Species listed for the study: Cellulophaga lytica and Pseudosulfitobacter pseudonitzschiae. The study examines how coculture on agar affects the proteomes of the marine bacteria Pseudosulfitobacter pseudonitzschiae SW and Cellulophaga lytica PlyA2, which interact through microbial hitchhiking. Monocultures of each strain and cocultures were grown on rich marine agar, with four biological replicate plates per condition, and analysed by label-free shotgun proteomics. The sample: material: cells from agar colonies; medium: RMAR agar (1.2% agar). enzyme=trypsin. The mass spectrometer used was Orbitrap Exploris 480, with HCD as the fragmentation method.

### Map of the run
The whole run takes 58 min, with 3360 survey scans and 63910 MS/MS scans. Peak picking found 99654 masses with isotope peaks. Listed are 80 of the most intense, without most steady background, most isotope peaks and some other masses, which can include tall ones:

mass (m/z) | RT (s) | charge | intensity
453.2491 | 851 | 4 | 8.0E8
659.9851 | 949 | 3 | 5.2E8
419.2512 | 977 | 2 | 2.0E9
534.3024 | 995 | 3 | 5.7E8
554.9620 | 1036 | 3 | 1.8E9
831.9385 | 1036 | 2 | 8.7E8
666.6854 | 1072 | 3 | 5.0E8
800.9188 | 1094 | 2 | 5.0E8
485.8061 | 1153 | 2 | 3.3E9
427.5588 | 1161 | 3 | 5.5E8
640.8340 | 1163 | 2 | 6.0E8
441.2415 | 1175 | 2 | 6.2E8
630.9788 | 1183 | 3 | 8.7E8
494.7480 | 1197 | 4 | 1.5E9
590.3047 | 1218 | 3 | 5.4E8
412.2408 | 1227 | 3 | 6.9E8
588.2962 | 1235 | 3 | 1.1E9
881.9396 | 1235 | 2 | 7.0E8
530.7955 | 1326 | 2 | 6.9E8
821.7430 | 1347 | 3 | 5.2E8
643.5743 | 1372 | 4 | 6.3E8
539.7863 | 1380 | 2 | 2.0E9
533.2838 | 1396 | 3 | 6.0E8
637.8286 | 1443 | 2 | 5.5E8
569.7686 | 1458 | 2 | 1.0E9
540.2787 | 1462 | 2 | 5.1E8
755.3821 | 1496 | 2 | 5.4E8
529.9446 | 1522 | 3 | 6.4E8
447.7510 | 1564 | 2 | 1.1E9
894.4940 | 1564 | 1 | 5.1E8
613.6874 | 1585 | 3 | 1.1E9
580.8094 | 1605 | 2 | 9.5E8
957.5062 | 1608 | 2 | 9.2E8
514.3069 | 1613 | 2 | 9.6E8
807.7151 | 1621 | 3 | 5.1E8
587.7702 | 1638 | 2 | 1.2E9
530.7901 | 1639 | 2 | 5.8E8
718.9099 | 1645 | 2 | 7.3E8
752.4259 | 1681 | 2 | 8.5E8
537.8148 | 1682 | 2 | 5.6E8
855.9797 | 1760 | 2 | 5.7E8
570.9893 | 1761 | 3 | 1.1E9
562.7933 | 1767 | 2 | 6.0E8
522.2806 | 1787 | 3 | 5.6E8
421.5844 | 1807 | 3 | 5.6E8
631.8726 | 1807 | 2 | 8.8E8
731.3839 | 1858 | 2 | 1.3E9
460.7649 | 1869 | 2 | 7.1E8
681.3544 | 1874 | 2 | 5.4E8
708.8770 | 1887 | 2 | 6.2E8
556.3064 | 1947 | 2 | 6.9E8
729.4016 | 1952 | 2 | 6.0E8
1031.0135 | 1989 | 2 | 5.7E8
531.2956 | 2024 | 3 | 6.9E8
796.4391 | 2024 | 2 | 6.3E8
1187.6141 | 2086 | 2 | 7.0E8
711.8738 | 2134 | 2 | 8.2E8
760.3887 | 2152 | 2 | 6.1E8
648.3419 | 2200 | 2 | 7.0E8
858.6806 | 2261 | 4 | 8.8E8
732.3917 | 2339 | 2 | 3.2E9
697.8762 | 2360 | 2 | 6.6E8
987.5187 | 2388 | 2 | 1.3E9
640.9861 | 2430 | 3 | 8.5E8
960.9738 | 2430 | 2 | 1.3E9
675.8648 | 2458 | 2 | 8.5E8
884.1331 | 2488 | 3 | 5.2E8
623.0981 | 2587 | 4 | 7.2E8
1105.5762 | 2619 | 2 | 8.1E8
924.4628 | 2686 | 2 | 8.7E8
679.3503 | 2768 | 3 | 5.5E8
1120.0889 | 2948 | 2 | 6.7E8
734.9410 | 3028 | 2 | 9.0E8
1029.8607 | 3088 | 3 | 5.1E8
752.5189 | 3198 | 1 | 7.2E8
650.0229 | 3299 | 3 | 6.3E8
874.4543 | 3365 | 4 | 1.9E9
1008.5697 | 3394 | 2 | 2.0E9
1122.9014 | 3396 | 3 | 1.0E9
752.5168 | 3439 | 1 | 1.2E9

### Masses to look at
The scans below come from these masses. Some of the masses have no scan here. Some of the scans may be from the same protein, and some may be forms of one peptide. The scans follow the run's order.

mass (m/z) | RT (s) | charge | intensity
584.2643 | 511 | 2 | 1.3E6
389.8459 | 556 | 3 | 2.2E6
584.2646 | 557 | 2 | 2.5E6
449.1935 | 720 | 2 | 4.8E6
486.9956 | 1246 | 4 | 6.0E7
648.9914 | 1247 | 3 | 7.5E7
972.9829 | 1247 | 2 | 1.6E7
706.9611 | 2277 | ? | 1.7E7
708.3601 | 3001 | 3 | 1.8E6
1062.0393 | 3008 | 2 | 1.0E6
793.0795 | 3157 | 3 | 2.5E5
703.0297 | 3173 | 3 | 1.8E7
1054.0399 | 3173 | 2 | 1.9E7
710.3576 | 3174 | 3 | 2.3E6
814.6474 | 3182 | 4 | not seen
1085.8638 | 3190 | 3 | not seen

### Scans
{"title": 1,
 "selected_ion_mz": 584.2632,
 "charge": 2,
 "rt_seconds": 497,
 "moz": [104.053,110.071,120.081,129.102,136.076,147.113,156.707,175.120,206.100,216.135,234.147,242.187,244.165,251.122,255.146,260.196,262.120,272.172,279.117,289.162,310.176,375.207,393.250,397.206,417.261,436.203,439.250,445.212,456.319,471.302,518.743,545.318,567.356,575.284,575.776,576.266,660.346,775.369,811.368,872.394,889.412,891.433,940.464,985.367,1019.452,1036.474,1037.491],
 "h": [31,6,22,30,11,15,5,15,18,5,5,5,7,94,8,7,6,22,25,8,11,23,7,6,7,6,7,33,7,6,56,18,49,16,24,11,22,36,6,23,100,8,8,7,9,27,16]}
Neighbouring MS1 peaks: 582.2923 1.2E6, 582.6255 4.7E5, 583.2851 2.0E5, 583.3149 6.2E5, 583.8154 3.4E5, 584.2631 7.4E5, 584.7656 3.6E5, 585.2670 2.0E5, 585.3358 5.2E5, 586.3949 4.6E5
Rank 1: MFNDDQKNR - 99%
Explained peaks: 175.120 (y1); 289.162 (y2); 417.261 (y3); 545.318 (y4); 660.346 (y5); 775.369 (y6); 889.412 (y7); 445.212 (y7^2); 1036.474 (y8); 518.743 (y8^2); 279.117 (b2); 872.394 (y7-NH3); 436.203 (y7-H2O^2); 1019.452 (y8-NH3); 251.122 (a2); 262.120 (internal-FN); 104.053 (immonium M); 120.081 (immonium F)

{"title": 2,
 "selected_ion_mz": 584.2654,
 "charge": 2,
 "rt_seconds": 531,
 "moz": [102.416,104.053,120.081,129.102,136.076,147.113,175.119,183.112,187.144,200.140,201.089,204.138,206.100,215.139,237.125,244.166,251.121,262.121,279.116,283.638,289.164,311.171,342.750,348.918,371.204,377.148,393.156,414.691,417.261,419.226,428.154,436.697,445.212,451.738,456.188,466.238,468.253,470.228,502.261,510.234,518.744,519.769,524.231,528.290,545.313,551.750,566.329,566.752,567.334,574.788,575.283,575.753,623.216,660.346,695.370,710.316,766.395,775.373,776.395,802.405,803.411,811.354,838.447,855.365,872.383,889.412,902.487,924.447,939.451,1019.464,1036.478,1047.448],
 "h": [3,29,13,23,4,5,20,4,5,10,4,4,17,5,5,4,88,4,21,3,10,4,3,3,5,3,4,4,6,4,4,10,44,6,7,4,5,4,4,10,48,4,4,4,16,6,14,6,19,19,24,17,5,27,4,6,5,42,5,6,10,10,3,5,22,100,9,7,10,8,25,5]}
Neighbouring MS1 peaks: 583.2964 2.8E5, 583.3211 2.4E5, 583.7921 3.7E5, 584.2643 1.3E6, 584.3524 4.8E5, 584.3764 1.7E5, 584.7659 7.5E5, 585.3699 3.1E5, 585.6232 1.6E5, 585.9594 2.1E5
Same precursor as scan 1. The peaks in common include scan 1's y3, y4, y5, y6, y7, y7^2, y8 and y8^2.
Rank 1: MFNDDQKNR - 99%
Explained peaks: 175.119 (y1); 289.164 (y2); 417.261 (y3); 545.313 (y4); 660.346 (y5); 775.373 (y6); 889.412 (y7); 445.212 (y7^2); 1036.478 (y8); 518.744 (y8^2); 279.116 (b2); 393.156 (b3); 623.216 (b5); 528.290 (y4-NH3); 872.383 (y7-NH3); 436.697 (y7-NH3^2); 1019.464 (y8-NH3); 510.234 (y8-NH3^2); 251.121 (a2); 575.753 (parent-NH3^2); 262.121 (internal-FN); 371.204 (internal-QKN); 377.148 (internal-FND); 104.053 (immonium M); 120.081 (immonium F)

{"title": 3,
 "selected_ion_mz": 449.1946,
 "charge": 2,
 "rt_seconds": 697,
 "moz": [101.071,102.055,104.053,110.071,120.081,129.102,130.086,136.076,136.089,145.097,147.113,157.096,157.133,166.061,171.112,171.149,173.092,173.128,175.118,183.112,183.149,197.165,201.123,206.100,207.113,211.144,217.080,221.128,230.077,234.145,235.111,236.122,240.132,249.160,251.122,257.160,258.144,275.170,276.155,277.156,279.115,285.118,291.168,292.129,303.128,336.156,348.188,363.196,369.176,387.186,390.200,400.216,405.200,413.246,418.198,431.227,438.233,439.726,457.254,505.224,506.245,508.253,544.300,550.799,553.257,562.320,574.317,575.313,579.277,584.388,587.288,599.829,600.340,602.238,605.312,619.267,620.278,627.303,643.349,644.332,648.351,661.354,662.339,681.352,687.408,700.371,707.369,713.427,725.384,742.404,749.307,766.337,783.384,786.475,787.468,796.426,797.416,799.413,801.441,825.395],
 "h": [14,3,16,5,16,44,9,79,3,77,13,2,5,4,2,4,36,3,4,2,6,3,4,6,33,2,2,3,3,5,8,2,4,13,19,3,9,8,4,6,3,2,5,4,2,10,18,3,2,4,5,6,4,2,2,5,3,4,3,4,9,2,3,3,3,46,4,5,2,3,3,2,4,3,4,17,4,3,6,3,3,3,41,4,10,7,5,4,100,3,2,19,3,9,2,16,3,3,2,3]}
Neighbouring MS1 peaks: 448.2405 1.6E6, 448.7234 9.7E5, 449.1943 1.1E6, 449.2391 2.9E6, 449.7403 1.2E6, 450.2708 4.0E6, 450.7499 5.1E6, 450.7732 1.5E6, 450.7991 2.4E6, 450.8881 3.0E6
Compared with scan 1, the neutral mass is about 270.14 Da lighter. The peaks in common include scan 1's b2. Shifted by that mass: that scan's y5 to 390.200 (y3 here), y6 to 505.224 (y4 here), y7 to 619.267 (y5 here), y8 to 766.337 (y6 here).
Rank 1: MFNDDQK - 99%
Explained peaks: 147.113 (y1); 275.170 (y2); 390.200 (y3); 505.224 (y4); 619.267 (y5); 766.337 (y6); 279.115 (b2); 129.102 (y1-H2O); 130.086 (y1-NH3); 257.160 (y2-H2O); 258.144 (y2-NH3); 602.238 (y5-NH3); 749.307 (y6-NH3); 251.122 (a2); 101.071 (immonium Q); 104.053 (immonium M); 120.081 (immonium F)
Further peaks fit a co-eluting peptide: TAYITGGSK, charge 2, m/z 449.24; its peaks: 173.092 (b2); 234.145 (y2); 291.168 (y3); 336.156 (b3); 348.188 (y4); 562.320 (y6); 725.384 (y7)

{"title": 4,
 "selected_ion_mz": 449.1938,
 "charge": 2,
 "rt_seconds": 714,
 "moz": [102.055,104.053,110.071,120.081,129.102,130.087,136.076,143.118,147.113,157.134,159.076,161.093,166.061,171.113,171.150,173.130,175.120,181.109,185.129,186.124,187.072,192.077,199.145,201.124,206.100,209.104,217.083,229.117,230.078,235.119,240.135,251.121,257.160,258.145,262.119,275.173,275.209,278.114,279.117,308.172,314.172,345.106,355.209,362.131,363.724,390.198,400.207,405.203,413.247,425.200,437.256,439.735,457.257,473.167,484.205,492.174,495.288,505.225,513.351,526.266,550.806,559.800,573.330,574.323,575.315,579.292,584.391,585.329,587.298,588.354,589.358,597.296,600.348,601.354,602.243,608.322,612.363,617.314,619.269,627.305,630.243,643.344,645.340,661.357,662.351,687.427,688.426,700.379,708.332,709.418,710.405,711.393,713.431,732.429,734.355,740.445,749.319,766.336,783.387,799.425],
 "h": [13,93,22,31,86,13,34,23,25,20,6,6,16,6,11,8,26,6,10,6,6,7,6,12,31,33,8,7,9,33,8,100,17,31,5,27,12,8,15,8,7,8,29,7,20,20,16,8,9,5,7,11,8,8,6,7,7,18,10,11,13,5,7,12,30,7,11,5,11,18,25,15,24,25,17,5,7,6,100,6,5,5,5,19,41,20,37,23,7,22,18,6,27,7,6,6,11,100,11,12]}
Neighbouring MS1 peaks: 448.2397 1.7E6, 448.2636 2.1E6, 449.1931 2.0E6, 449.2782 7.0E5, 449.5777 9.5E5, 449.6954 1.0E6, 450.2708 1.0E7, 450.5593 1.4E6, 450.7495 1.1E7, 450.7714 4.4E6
The same precursor as scan 3 and at about the same time. Recurring here: scan 3's b2, y1, y2, y3, y4, y5 and y6.
Rank 1: MFNDDQK - 99%
Explained peaks: 147.113 (y1); 275.173 (y2); 390.198 (y3); 505.225 (y4); 619.269 (y5); 766.336 (y6); 279.117 (b2); 129.102 (y1-H2O); 130.087 (y1-NH3); 257.160 (y2-H2O); 258.145 (y2-NH3); 602.243 (y5-NH3); 251.121 (a2); 345.106 (internal-NDD); 492.174 (internal-FNDD); 104.053 (immonium M); 120.081 (immonium F)

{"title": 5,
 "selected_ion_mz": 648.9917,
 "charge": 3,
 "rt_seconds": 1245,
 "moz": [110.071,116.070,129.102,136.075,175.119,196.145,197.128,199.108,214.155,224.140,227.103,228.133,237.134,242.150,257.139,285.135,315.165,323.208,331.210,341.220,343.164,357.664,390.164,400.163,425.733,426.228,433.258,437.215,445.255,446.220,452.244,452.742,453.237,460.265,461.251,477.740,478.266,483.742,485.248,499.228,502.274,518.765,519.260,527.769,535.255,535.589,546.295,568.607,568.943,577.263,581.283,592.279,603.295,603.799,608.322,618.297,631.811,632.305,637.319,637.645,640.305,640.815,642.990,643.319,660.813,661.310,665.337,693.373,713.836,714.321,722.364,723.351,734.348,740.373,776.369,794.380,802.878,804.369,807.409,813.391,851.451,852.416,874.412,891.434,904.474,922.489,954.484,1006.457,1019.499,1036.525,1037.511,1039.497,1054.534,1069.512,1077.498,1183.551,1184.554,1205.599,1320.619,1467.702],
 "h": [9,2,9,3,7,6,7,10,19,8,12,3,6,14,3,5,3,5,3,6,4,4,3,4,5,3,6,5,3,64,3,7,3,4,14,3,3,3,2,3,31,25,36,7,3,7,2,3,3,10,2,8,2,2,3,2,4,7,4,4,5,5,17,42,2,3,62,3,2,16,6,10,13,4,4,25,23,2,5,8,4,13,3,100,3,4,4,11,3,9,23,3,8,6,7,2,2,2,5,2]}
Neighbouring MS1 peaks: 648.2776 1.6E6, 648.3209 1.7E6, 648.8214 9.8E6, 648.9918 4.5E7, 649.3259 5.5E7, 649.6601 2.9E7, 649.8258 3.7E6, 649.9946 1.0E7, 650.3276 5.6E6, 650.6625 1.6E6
Rank 1: QLVHFDKADPEYGNGVR - 99%
Explained peaks: 175.119 (y1); 331.210 (y3); 445.255 (y4); 502.274 (y5); 665.337 (y6); 794.380 (y7); 891.434 (y8); 446.220 (y8^2); 1006.457 (y9); 1077.498 (y10); 1205.599 (y11); 603.295 (y11^2); 1320.619 (y12); 660.813 (y12^2); 734.348 (y13^2); 802.878 (y14^2); 535.589 (y14^3); 852.416 (y15^2); 568.607 (y15^3); 242.150 (b2); 341.220 (b3); 740.373 (b6); 1054.534 (b9); 527.769 (b9^2); 640.815 (b11^2); 485.248 (y5-NH3); 776.369 (y7-H2O); 874.412 (y8-NH3); 437.215 (y8-H2O^2); 224.140 (b2-H2O); 323.208 (b3-H2O); 460.265 (b4-H2O); 461.251 (b4-NH3); 608.322 (b5-NH3); 722.364 (b6-H2O); 723.351 (b6-NH3); 425.733 (b7-H2O^2); 426.228 (b7-NH3^2); 1036.525 (b9-H2O); 1037.511 (b9-NH3); 518.765 (b9-H2O^2); 519.260 (b9-NH3^2); 631.811 (b11-H2O^2); 632.305 (b11-NH3^2); 713.836 (b12-NH3^2); 214.155 (a2); 642.990 (parent-H2O^3); 643.319 (parent-NH3^3); 199.108 (internal-PE-CO); 227.103 (internal-PE); 237.134 (internal-VH); 257.139 (internal-HF-CO); 285.135 (internal-HF); 315.165 (internal-DKA); 390.164 (internal-PEY); 400.163 (internal-HFD); 499.228 (internal-VHFD); 110.071 (immonium H); 136.075 (immonium Y); 568.943 (y15^3 isotope); 603.799 (y11^2 isotope); 661.310 (y12^2 isotope)

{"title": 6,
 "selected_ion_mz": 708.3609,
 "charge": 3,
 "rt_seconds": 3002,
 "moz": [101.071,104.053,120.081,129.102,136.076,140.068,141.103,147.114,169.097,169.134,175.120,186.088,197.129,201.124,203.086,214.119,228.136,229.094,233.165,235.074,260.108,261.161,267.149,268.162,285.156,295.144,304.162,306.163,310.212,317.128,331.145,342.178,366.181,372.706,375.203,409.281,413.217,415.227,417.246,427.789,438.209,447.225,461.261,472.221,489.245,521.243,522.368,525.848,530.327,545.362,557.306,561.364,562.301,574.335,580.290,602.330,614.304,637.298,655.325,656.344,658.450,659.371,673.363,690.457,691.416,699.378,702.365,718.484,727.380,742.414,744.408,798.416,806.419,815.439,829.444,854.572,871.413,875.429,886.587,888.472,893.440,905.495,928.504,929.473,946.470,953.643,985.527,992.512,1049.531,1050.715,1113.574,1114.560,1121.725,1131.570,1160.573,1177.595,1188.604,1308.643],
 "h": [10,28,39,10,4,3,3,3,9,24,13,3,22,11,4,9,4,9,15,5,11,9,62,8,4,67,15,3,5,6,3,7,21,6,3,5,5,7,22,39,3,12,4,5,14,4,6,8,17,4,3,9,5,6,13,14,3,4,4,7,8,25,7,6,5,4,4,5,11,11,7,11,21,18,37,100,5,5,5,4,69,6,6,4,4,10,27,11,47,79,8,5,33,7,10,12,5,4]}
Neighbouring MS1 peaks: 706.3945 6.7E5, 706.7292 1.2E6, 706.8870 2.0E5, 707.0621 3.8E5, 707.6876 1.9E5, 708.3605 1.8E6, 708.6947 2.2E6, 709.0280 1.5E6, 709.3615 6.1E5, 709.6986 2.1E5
Rank 1: LFNNIAAAMQGVSM[Oxidation]EIIER - 99%
Explained peaks: 175.120 (y1); 304.162 (y2); 417.246 (y3); 530.327 (y4); 659.371 (y5); 806.419 (y6); 893.440 (y7); 447.225 (y7^2); 992.512 (y8); 1049.531 (y9); 1177.595 (y10); 1308.643 (y11); 261.161 (b2); 375.203 (b3); 489.245 (b4); 602.330 (b5); 673.363 (b6); 744.408 (b7); 815.439 (b8); 946.470 (b9); 1131.570 (b11); 742.414 (y6-CH4SO); 829.444 (y7-CH4SO); 875.429 (y7-H2O); 415.227 (y7-CH4SO^2); 985.527 (y9-CH4SO); 1160.573 (y10-NH3); 580.290 (y10-H2O^2); 472.221 (b4-NH3); 656.344 (b6-NH3); 727.380 (b7-NH3); 798.416 (b8-NH3); 929.473 (b9-NH3); 233.165 (a2); 574.335 (a5); 702.365 (parent-H2O^3); 214.119 (internal-AAA); 285.156 (internal-QGV); 317.128 (internal-MQG); 331.145 (internal-AMQ); 342.178 (internal-NNI); 413.217 (internal-NNIA); 101.071 (immonium Q); 104.053 (immonium M); 120.081 (immonium F)

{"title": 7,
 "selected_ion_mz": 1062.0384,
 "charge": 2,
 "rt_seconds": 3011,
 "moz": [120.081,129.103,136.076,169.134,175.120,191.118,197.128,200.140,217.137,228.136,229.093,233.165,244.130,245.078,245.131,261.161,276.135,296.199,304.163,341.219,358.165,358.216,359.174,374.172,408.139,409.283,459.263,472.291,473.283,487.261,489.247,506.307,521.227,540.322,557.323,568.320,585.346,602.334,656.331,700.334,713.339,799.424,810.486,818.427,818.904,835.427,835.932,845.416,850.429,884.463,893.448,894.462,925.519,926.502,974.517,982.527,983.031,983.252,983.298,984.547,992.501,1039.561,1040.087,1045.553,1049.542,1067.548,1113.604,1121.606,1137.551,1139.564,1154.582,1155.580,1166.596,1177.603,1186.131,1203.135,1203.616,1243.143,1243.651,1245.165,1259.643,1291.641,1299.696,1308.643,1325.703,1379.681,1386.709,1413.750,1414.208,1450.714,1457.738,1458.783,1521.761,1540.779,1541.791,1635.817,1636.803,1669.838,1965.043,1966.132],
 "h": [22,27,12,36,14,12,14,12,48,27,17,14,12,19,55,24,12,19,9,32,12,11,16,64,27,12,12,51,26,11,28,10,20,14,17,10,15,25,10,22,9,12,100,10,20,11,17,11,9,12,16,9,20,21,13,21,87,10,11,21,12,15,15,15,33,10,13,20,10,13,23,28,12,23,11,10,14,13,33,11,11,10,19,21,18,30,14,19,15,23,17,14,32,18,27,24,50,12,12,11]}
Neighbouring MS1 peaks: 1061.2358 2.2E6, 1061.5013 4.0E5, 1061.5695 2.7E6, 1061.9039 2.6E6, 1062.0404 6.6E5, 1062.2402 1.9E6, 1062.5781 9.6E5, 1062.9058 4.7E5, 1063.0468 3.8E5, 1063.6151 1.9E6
Same neutral mass as scan 6, in a different charge state and at about the same time. Shared peaks include that scan's b5, y1, y2, y7, y8, y9, y10 and y11.
Rank 1: LFNNIAAAMQGVSM[Oxidation]EIIER - 99%
Explained peaks: 175.120 (y1); 304.163 (y2); 893.448 (y7); 992.501 (y8); 1049.542 (y9); 1177.603 (y10); 1308.643 (y11); 1379.681 (y12); 1450.714 (y13); 1521.761 (y14); 261.161 (b2); 489.247 (b4); 602.334 (b5); 974.517 (y8-H2O); 1113.604 (y10-CH4SO); 1386.709 (y13-CH4SO); 656.331 (b6-NH3); 233.165 (a2); 120.081 (immonium F)
Further peaks fit a co-eluting peptide: LMLNLLDEYIPVVKGSEINDDPLQPISR, charge 3, m/z 1061.23; its peaks: 358.216 (b3); 472.291 (y4); 585.346 (b5); 810.486 (y7); 925.519 (y8); 1154.582 (y10); 1540.779 (y14)

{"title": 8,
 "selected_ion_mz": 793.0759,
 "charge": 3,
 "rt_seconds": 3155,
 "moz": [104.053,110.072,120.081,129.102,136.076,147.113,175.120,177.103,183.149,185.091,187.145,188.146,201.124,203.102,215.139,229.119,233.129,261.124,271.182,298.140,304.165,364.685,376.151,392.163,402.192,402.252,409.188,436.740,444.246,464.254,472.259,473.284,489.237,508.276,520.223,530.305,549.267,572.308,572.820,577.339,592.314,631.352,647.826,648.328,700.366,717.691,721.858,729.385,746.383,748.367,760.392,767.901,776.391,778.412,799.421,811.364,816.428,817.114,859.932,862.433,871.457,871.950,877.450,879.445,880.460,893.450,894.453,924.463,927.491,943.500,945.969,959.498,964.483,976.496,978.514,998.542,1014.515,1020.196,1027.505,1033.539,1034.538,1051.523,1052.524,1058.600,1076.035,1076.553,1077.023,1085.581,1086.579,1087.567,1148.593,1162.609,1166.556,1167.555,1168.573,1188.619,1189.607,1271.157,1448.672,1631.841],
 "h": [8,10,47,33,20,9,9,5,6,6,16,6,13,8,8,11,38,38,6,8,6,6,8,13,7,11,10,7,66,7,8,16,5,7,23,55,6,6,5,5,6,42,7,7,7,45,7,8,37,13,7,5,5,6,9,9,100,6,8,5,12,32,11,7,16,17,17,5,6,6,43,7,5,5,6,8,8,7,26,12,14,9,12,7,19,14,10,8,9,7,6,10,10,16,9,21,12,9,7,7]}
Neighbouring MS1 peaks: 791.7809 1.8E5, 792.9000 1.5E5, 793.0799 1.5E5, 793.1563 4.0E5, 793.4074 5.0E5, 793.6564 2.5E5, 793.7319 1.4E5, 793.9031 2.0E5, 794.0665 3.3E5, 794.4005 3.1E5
Rank 1: NRLFNNIAAAMQGVSMEIIER - 40%
Explained peaks: 175.120 (y1); 304.165 (y2); 877.450 (y7); 976.496 (y8); 1033.539 (y9); 436.740 (b7^2); 943.500 (b8); 472.259 (b8^2); 1085.581 (b10); 859.932 (b16^2); 924.463 (b17^2); 959.498 (y8-NH3); 508.276 (y9-H2O^2); 104.053 (immonium M); 120.081 (immonium F); 1034.538 (y9 isotope); 1086.579 (b10 isotope)

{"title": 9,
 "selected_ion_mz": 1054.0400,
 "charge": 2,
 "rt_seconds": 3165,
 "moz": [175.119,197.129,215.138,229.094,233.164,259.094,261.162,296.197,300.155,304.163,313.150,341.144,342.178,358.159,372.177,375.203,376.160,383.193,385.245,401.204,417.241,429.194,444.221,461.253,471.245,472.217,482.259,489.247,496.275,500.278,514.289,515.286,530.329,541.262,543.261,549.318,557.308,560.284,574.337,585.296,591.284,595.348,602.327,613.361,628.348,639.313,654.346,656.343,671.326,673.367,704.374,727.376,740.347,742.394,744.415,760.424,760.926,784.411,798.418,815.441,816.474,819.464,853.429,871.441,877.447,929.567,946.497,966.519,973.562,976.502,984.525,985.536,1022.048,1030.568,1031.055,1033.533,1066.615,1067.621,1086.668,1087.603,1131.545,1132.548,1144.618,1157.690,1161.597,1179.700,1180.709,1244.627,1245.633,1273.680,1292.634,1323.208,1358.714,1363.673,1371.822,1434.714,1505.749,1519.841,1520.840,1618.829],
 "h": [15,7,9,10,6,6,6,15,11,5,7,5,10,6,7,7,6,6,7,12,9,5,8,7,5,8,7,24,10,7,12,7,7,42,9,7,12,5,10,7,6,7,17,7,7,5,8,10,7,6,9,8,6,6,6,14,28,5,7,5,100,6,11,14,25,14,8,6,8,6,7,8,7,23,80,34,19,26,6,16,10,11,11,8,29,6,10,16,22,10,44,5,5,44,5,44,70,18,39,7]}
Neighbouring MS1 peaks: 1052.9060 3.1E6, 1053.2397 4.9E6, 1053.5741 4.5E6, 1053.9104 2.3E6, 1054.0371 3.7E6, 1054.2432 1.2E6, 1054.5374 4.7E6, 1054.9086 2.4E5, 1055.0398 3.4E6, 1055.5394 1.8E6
Against scan 6, this peptide measures about 16.00 Da lighter. Recurring here: that scan's b5, b6, b7, b8, y1, y2, y3 and y4. Moved by the same mass: that scan's y7 to 877.447, y8 to 976.502, y9 to 1033.533, y10 to 1161.597, y11 to 1292.634.
Rank 1: LFNNIAAAMQGVSMEIIER - 99%
Explained peaks: 175.119 (y1); 304.163 (y2); 417.241 (y3); 530.329 (y4); 877.447 (y7); 976.502 (y8); 1033.533 (y9); 1161.597 (y10); 1292.634 (y11); 1363.673 (y12); 1434.714 (y13); 1505.749 (y14); 1618.829 (y15); 261.162 (b2); 375.203 (b3); 489.247 (b4); 602.327 (b5); 673.367 (b6); 744.415 (b7); 815.441 (b8); 472.217 (b4-NH3); 585.296 (b5-NH3); 656.343 (b6-NH3); 727.376 (b7-NH3); 798.418 (b8-NH3); 233.164 (a2); 461.253 (a4); 574.337 (a5); 342.178 (internal-NNI); 376.160 (internal-FNN)
Further peaks fit a co-eluting peptide: ITVAEVEELLPAGSLDPNEIHIPGIFVQR, charge 3, m/z 1052.90; its peaks: 215.138 (b2); 385.245 (b4); 514.289 (b5); 549.318 (y4); 742.394 (b7); 816.474 (y7); 871.441 (b8); 984.525 (b9); 1066.615 (y9); 1179.700 (y10); 1519.841 (y13)

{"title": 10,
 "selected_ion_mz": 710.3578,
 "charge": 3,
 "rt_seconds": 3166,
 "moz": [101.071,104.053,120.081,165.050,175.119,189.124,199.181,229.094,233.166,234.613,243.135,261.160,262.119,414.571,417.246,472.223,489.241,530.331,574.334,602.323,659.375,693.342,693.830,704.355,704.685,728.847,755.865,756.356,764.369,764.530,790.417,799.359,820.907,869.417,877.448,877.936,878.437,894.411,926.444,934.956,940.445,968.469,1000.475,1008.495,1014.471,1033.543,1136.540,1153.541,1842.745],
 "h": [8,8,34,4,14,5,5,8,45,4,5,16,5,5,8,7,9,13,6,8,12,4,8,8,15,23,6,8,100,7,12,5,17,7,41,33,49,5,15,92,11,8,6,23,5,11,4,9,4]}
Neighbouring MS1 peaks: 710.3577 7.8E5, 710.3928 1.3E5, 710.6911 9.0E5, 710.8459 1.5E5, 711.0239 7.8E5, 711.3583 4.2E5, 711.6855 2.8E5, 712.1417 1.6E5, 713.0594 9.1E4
Rank 1: no peptide assigned

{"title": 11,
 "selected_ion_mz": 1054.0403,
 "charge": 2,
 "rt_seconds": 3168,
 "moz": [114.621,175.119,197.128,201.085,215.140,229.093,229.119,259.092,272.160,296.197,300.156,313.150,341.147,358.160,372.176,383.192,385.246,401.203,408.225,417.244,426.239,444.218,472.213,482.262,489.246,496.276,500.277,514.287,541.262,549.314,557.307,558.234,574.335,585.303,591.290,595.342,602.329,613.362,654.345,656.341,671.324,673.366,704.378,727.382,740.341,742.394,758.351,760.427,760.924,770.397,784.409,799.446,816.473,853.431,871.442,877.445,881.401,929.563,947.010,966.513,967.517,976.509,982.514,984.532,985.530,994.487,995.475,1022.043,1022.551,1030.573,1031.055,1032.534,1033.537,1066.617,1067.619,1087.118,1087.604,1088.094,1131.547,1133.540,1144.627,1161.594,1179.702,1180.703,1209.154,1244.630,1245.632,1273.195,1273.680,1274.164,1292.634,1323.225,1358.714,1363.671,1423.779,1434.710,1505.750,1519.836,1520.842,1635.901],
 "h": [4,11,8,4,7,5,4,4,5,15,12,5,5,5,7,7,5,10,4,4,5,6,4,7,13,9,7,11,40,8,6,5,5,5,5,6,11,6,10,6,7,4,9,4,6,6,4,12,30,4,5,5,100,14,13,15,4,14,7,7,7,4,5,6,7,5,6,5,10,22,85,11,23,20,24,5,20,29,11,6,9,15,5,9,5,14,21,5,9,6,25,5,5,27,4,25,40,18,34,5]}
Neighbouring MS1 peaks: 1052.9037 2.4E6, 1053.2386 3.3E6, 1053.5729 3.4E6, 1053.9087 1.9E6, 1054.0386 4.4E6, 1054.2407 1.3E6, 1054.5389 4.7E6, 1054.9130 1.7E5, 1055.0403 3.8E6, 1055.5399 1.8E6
The same precursor as scan 9 and at about the same time. Recurring here: that scan's y7, y8, y9, y10, y11, y12, y13 and y14.
Rank 1: LFNNIAAAMQGVSMEIIER - 99%
Explained peaks: 175.119 (y1); 417.244 (y3); 877.445 (y7); 976.509 (y8); 1033.537 (y9); 1161.594 (y10); 1292.634 (y11); 1363.671 (y12); 1434.710 (y13); 1505.750 (y14); 489.246 (b4); 602.329 (b5); 673.366 (b6); 585.303 (b5-NH3); 656.341 (b6-NH3); 727.382 (b7-NH3); 574.335 (a5)
Further peaks fit a co-eluting peptide: ITVAEVEELLPAGSLDPNEIHIPGIFVQR, charge 3, m/z 1052.90; its peaks: 215.140 (b2); 385.246 (b4); 514.287 (b5); 549.314 (y4); 742.394 (b7); 816.473 (y7); 871.442 (b8); 929.563 (y8); 984.532 (b9); 1066.617 (y9); 1179.702 (y10); 1519.836 (y13)

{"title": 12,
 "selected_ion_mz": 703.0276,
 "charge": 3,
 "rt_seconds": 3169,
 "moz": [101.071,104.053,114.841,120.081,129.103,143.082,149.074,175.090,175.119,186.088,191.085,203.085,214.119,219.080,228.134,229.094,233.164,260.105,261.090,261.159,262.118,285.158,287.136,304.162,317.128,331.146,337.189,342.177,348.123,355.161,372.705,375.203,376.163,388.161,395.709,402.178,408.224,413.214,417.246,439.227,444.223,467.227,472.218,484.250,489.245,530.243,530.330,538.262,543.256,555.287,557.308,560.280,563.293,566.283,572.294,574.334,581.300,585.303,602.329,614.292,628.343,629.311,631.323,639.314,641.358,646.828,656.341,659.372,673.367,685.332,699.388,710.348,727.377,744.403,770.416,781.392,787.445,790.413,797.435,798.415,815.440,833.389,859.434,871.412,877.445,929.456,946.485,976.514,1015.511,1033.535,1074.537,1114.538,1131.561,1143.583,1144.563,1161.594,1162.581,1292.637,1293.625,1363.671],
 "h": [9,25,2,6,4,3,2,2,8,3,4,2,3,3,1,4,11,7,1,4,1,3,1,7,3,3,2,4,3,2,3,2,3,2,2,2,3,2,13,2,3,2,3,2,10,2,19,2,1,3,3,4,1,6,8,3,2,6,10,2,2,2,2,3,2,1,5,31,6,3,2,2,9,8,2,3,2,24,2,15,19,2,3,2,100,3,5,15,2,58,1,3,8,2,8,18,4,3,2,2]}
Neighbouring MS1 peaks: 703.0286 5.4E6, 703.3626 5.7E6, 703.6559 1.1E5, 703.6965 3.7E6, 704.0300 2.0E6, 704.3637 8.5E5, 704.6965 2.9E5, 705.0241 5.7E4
Same neutral mass as scan 9, in a different charge state and at about the same time. Recurring here: scan 9's y3, y4, y7, y8, y9, y10, y11 and y12.
Rank 1: LFNNIAAAMQGVSMEIIER - 99%
Explained peaks: 175.119 (y1); 304.162 (y2); 417.246 (y3); 530.330 (y4); 659.372 (y5); 790.413 (y6); 395.709 (y6^2); 877.445 (y7); 439.227 (y7^2); 976.514 (y8); 1033.535 (y9); 1161.594 (y10); 581.300 (y10^2); 1292.637 (y11); 1363.671 (y12); 261.159 (b2); 375.203 (b3); 489.245 (b4); 602.329 (b5); 673.367 (b6); 744.403 (b7); 815.440 (b8); 946.485 (b9); 1074.537 (b10); 1131.561 (b11); 287.136 (y2-NH3); 641.358 (y5-H2O); 859.434 (y7-H2O); 1143.583 (y10-H2O); 1144.563 (y10-NH3); 572.294 (y10-H2O^2); 472.218 (b4-NH3); 585.303 (b5-NH3); 656.341 (b6-NH3); 727.377 (b7-NH3); 797.435 (b8-H2O); 798.415 (b8-NH3); 929.456 (b9-NH3); 1114.538 (b11-NH3); 233.164 (a2); 574.334 (a5); 787.445 (a8); 143.082 (internal-AA); 175.090 (internal-AM-CO); 186.088 (internal-QG); 191.085 (internal-SM-CO); 203.085 (internal-AM); 214.119 (internal-AAA); 219.080 (internal-SM); 228.134 (internal-NI); 229.094 (internal-NN); 260.105 (internal-MQ); 261.090 (internal-ME); 262.118 (internal-FN); 285.158 (internal-QGV); 317.128 (internal-MQG); 342.177 (internal-NNI); 348.123 (internal-SME); 376.163 (internal-FNN); 402.178 (internal-AAMQ); 413.214 (internal-NNIA); 101.071 (immonium Q); 104.053 (immonium M); 120.081 (immonium F)

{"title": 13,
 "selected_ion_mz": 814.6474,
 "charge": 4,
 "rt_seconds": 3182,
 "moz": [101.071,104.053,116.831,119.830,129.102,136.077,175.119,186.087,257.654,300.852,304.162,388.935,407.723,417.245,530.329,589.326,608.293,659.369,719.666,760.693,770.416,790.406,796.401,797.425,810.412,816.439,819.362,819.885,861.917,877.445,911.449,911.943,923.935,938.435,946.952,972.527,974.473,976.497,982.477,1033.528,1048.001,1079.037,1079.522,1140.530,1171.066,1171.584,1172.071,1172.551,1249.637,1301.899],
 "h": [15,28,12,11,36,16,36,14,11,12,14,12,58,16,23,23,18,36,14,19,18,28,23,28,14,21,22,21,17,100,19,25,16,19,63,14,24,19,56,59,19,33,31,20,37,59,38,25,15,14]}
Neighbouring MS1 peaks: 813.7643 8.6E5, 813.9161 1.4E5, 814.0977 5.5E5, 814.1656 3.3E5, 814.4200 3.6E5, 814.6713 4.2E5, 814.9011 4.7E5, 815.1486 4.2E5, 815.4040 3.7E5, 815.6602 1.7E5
Relative to scan 11, the neutral mass is about 1148.49 Da heavier. Shared peaks include that scan's y1, y3, y7, y8 and y9.
Rank 1: MFNDDQKNRLFNNIAAAMQGVSMEIIER - 90%
Explained peaks: 175.119 (y1); 304.162 (y2); 417.245 (y3); 530.329 (y4); 659.369 (y5); 790.406 (y6); 877.445 (y7); 976.497 (y8); 1033.528 (y9); 911.449 (b15^2); 946.952 (b16^2); 982.477 (b17^2); 1048.001 (b18^2); 1140.530 (b20^2); 760.693 (b20^3); 938.435 (b16-NH3^2); 186.087 (internal-QG); 101.071 (immonium Q); 104.053 (immonium M); 911.943 (b15^2 isotope)

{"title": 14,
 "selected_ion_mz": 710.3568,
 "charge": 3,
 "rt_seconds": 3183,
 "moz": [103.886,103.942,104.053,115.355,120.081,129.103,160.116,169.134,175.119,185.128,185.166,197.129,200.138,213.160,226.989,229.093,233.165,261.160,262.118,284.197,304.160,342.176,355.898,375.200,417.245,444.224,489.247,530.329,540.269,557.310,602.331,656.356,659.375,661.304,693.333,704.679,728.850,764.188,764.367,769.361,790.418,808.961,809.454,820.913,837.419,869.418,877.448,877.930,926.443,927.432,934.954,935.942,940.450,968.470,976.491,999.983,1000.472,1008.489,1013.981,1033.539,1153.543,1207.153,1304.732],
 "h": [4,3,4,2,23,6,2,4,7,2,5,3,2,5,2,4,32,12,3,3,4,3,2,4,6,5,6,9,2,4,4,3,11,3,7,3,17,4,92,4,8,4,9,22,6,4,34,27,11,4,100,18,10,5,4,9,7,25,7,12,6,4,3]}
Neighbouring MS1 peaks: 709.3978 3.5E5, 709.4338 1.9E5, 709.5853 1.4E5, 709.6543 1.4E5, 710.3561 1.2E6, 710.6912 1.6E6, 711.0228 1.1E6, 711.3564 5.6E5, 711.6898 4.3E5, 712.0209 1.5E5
Rank 1: unidentified

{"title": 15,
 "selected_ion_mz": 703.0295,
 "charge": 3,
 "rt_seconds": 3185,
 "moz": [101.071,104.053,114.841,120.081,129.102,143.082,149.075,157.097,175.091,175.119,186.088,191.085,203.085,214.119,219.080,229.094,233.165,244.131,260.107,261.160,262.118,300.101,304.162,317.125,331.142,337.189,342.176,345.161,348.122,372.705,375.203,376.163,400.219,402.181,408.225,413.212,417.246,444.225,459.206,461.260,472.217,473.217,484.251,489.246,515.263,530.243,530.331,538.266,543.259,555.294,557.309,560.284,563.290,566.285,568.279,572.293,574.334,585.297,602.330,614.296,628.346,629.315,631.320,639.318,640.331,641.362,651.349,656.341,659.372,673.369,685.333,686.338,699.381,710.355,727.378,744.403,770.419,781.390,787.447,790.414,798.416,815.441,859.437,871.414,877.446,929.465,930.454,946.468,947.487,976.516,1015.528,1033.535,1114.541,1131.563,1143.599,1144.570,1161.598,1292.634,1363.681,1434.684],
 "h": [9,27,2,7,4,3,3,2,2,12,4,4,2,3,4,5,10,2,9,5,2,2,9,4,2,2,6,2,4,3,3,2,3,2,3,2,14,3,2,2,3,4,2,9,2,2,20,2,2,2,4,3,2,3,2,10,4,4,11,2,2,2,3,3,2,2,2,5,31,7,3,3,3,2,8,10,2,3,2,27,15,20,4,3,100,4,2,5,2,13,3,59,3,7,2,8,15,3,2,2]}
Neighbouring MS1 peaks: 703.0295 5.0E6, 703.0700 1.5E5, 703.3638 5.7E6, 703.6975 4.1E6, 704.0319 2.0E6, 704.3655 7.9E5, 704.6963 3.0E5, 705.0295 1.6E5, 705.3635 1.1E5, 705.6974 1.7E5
The same neutral mass as scan 11, at another charge and at about the same time. Shared peaks include that scan's y1, y3, y7, y8, y9, y10, y11 and y12.
Rank 1: LFNNIAAAMQGVSMEIIER - 99%
Explained peaks: 175.119 (y1); 304.162 (y2); 417.246 (y3); 530.331 (y4); 659.372 (y5); 790.414 (y6); 877.446 (y7); 976.516 (y8); 1033.535 (y9); 1161.598 (y10); 1292.634 (y11); 1363.681 (y12); 261.160 (b2); 375.203 (b3); 489.246 (b4); 602.330 (b5); 673.369 (b6); 744.403 (b7); 815.441 (b8); 1131.563 (b11); 400.219 (y3-NH3); 641.362 (y5-H2O); 859.437 (y7-H2O); 1015.528 (y9-H2O); 1144.570 (y10-NH3); 572.293 (y10-H2O^2); 472.217 (b4-NH3); 656.341 (b6-NH3); 727.378 (b7-NH3); 798.416 (b8-NH3); 1114.541 (b11-NH3); 233.165 (a2); 574.334 (a5); 787.447 (a8); 129.102 (internal-GV-CO); 143.082 (internal-AA); 157.097 (internal-GV); 175.091 (internal-AM-CO); 186.088 (internal-QG); 191.085 (internal-SM-CO); 203.085 (internal-AM); 214.119 (internal-AAA); 219.080 (internal-SM); 229.094 (internal-NN); 244.131 (internal-GVS); 260.107 (internal-MQ); 262.118 (internal-FN); 331.142 (internal-AMQ); 342.176 (internal-NNI); 345.161 (internal-AAAM); 348.122 (internal-SME); 376.163 (internal-FNN); 402.181 (internal-AAMQ); 413.212 (internal-NNIA); 101.071 (immonium Q); 104.053 (immonium M); 120.081 (immonium F)

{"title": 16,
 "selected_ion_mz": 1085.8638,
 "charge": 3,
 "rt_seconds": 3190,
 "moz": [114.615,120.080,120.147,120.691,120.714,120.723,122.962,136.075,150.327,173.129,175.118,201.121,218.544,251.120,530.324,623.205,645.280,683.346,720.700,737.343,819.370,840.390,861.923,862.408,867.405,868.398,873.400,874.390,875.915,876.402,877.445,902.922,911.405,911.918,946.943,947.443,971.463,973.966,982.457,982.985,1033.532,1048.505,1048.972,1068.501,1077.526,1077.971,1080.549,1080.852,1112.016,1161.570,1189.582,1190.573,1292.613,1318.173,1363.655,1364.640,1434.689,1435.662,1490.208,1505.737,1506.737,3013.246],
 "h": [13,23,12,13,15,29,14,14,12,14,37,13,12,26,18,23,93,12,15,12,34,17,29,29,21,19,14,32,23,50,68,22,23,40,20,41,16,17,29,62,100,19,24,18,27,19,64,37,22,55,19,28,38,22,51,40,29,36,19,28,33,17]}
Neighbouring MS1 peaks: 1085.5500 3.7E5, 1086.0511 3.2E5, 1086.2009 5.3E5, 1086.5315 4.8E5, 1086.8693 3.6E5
The same neutral mass as scan 13, in a different charge state and at about the same time. The peaks in common include scan 13's b16^2, b17^2, y1, y4, y7 and y9.
Rank 1: MFNDDQKNRLFNNIAAAMQGVSMEIIER - 90%
Explained peaks: 175.118 (y1); 530.324 (y4); 877.445 (y7); 1033.532 (y9); 1161.570 (y10); 1292.613 (y11); 1363.655 (y12); 1434.689 (y13); 1505.737 (y14); 623.205 (b5); 819.370 (b13^2); 875.915 (b14^2); 946.943 (b16^2); 982.457 (b17^2); 1112.016 (b19^2); 867.405 (b14-NH3^2); 902.922 (b15-NH3^2); 973.966 (b17-NH3^2); 251.120 (a2); 120.080 (immonium F); 947.443 (b16^2 isotope); 1506.737 (y14 isotope)

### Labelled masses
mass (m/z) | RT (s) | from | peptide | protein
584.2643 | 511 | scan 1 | MFNDDQKNR | catalase (F0RDA6)
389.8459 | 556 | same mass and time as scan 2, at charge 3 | MFNDDQKNR | catalase (F0RDA6)
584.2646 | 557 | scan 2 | MFNDDQKNR | catalase (F0RDA6)
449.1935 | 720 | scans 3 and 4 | MFNDDQK | catalase (F0RDA6)
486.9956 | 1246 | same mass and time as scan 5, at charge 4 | QLVHFDKADPEYGNGVR | catalase (F0RDA6)
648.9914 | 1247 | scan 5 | QLVHFDKADPEYGNGVR | catalase (F0RDA6)
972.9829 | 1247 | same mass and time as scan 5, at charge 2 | QLVHFDKADPEYGNGVR | catalase (F0RDA6)
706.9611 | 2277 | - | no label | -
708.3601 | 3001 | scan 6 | LFNNIAAAMQGVSM[Oxidation]EIIER | catalase (F0RDA6)
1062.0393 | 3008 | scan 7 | LFNNIAAAMQGVSM[Oxidation]EIIER | catalase (F0RDA6)
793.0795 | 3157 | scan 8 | NRLFNNIAAAMQGVSMEIIER (only a guess) | catalase (F0RDA6), if the peptide is right
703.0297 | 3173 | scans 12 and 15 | LFNNIAAAMQGVSMEIIER | catalase (F0RDA6)
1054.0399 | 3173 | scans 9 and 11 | LFNNIAAAMQGVSMEIIER | catalase (F0RDA6)
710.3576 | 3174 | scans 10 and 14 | no label | -
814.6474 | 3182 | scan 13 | MFNDDQKNRLFNNIAAAMQGVSMEIIER | catalase (F0RDA6)
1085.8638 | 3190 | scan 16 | MFNDDQKNRLFNNIAAAMQGVSMEIIER | catalase (F0RDA6)

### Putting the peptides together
- Scans 1, 2, 3, 4, 5, 6, 7, 9, 11, 12, 13, 15 and 16: 5 peptides of catalase (Celly_3031, F0RDA6). These scans cover residues 430-474 of its 485 residues. Scan 8 may belong here too.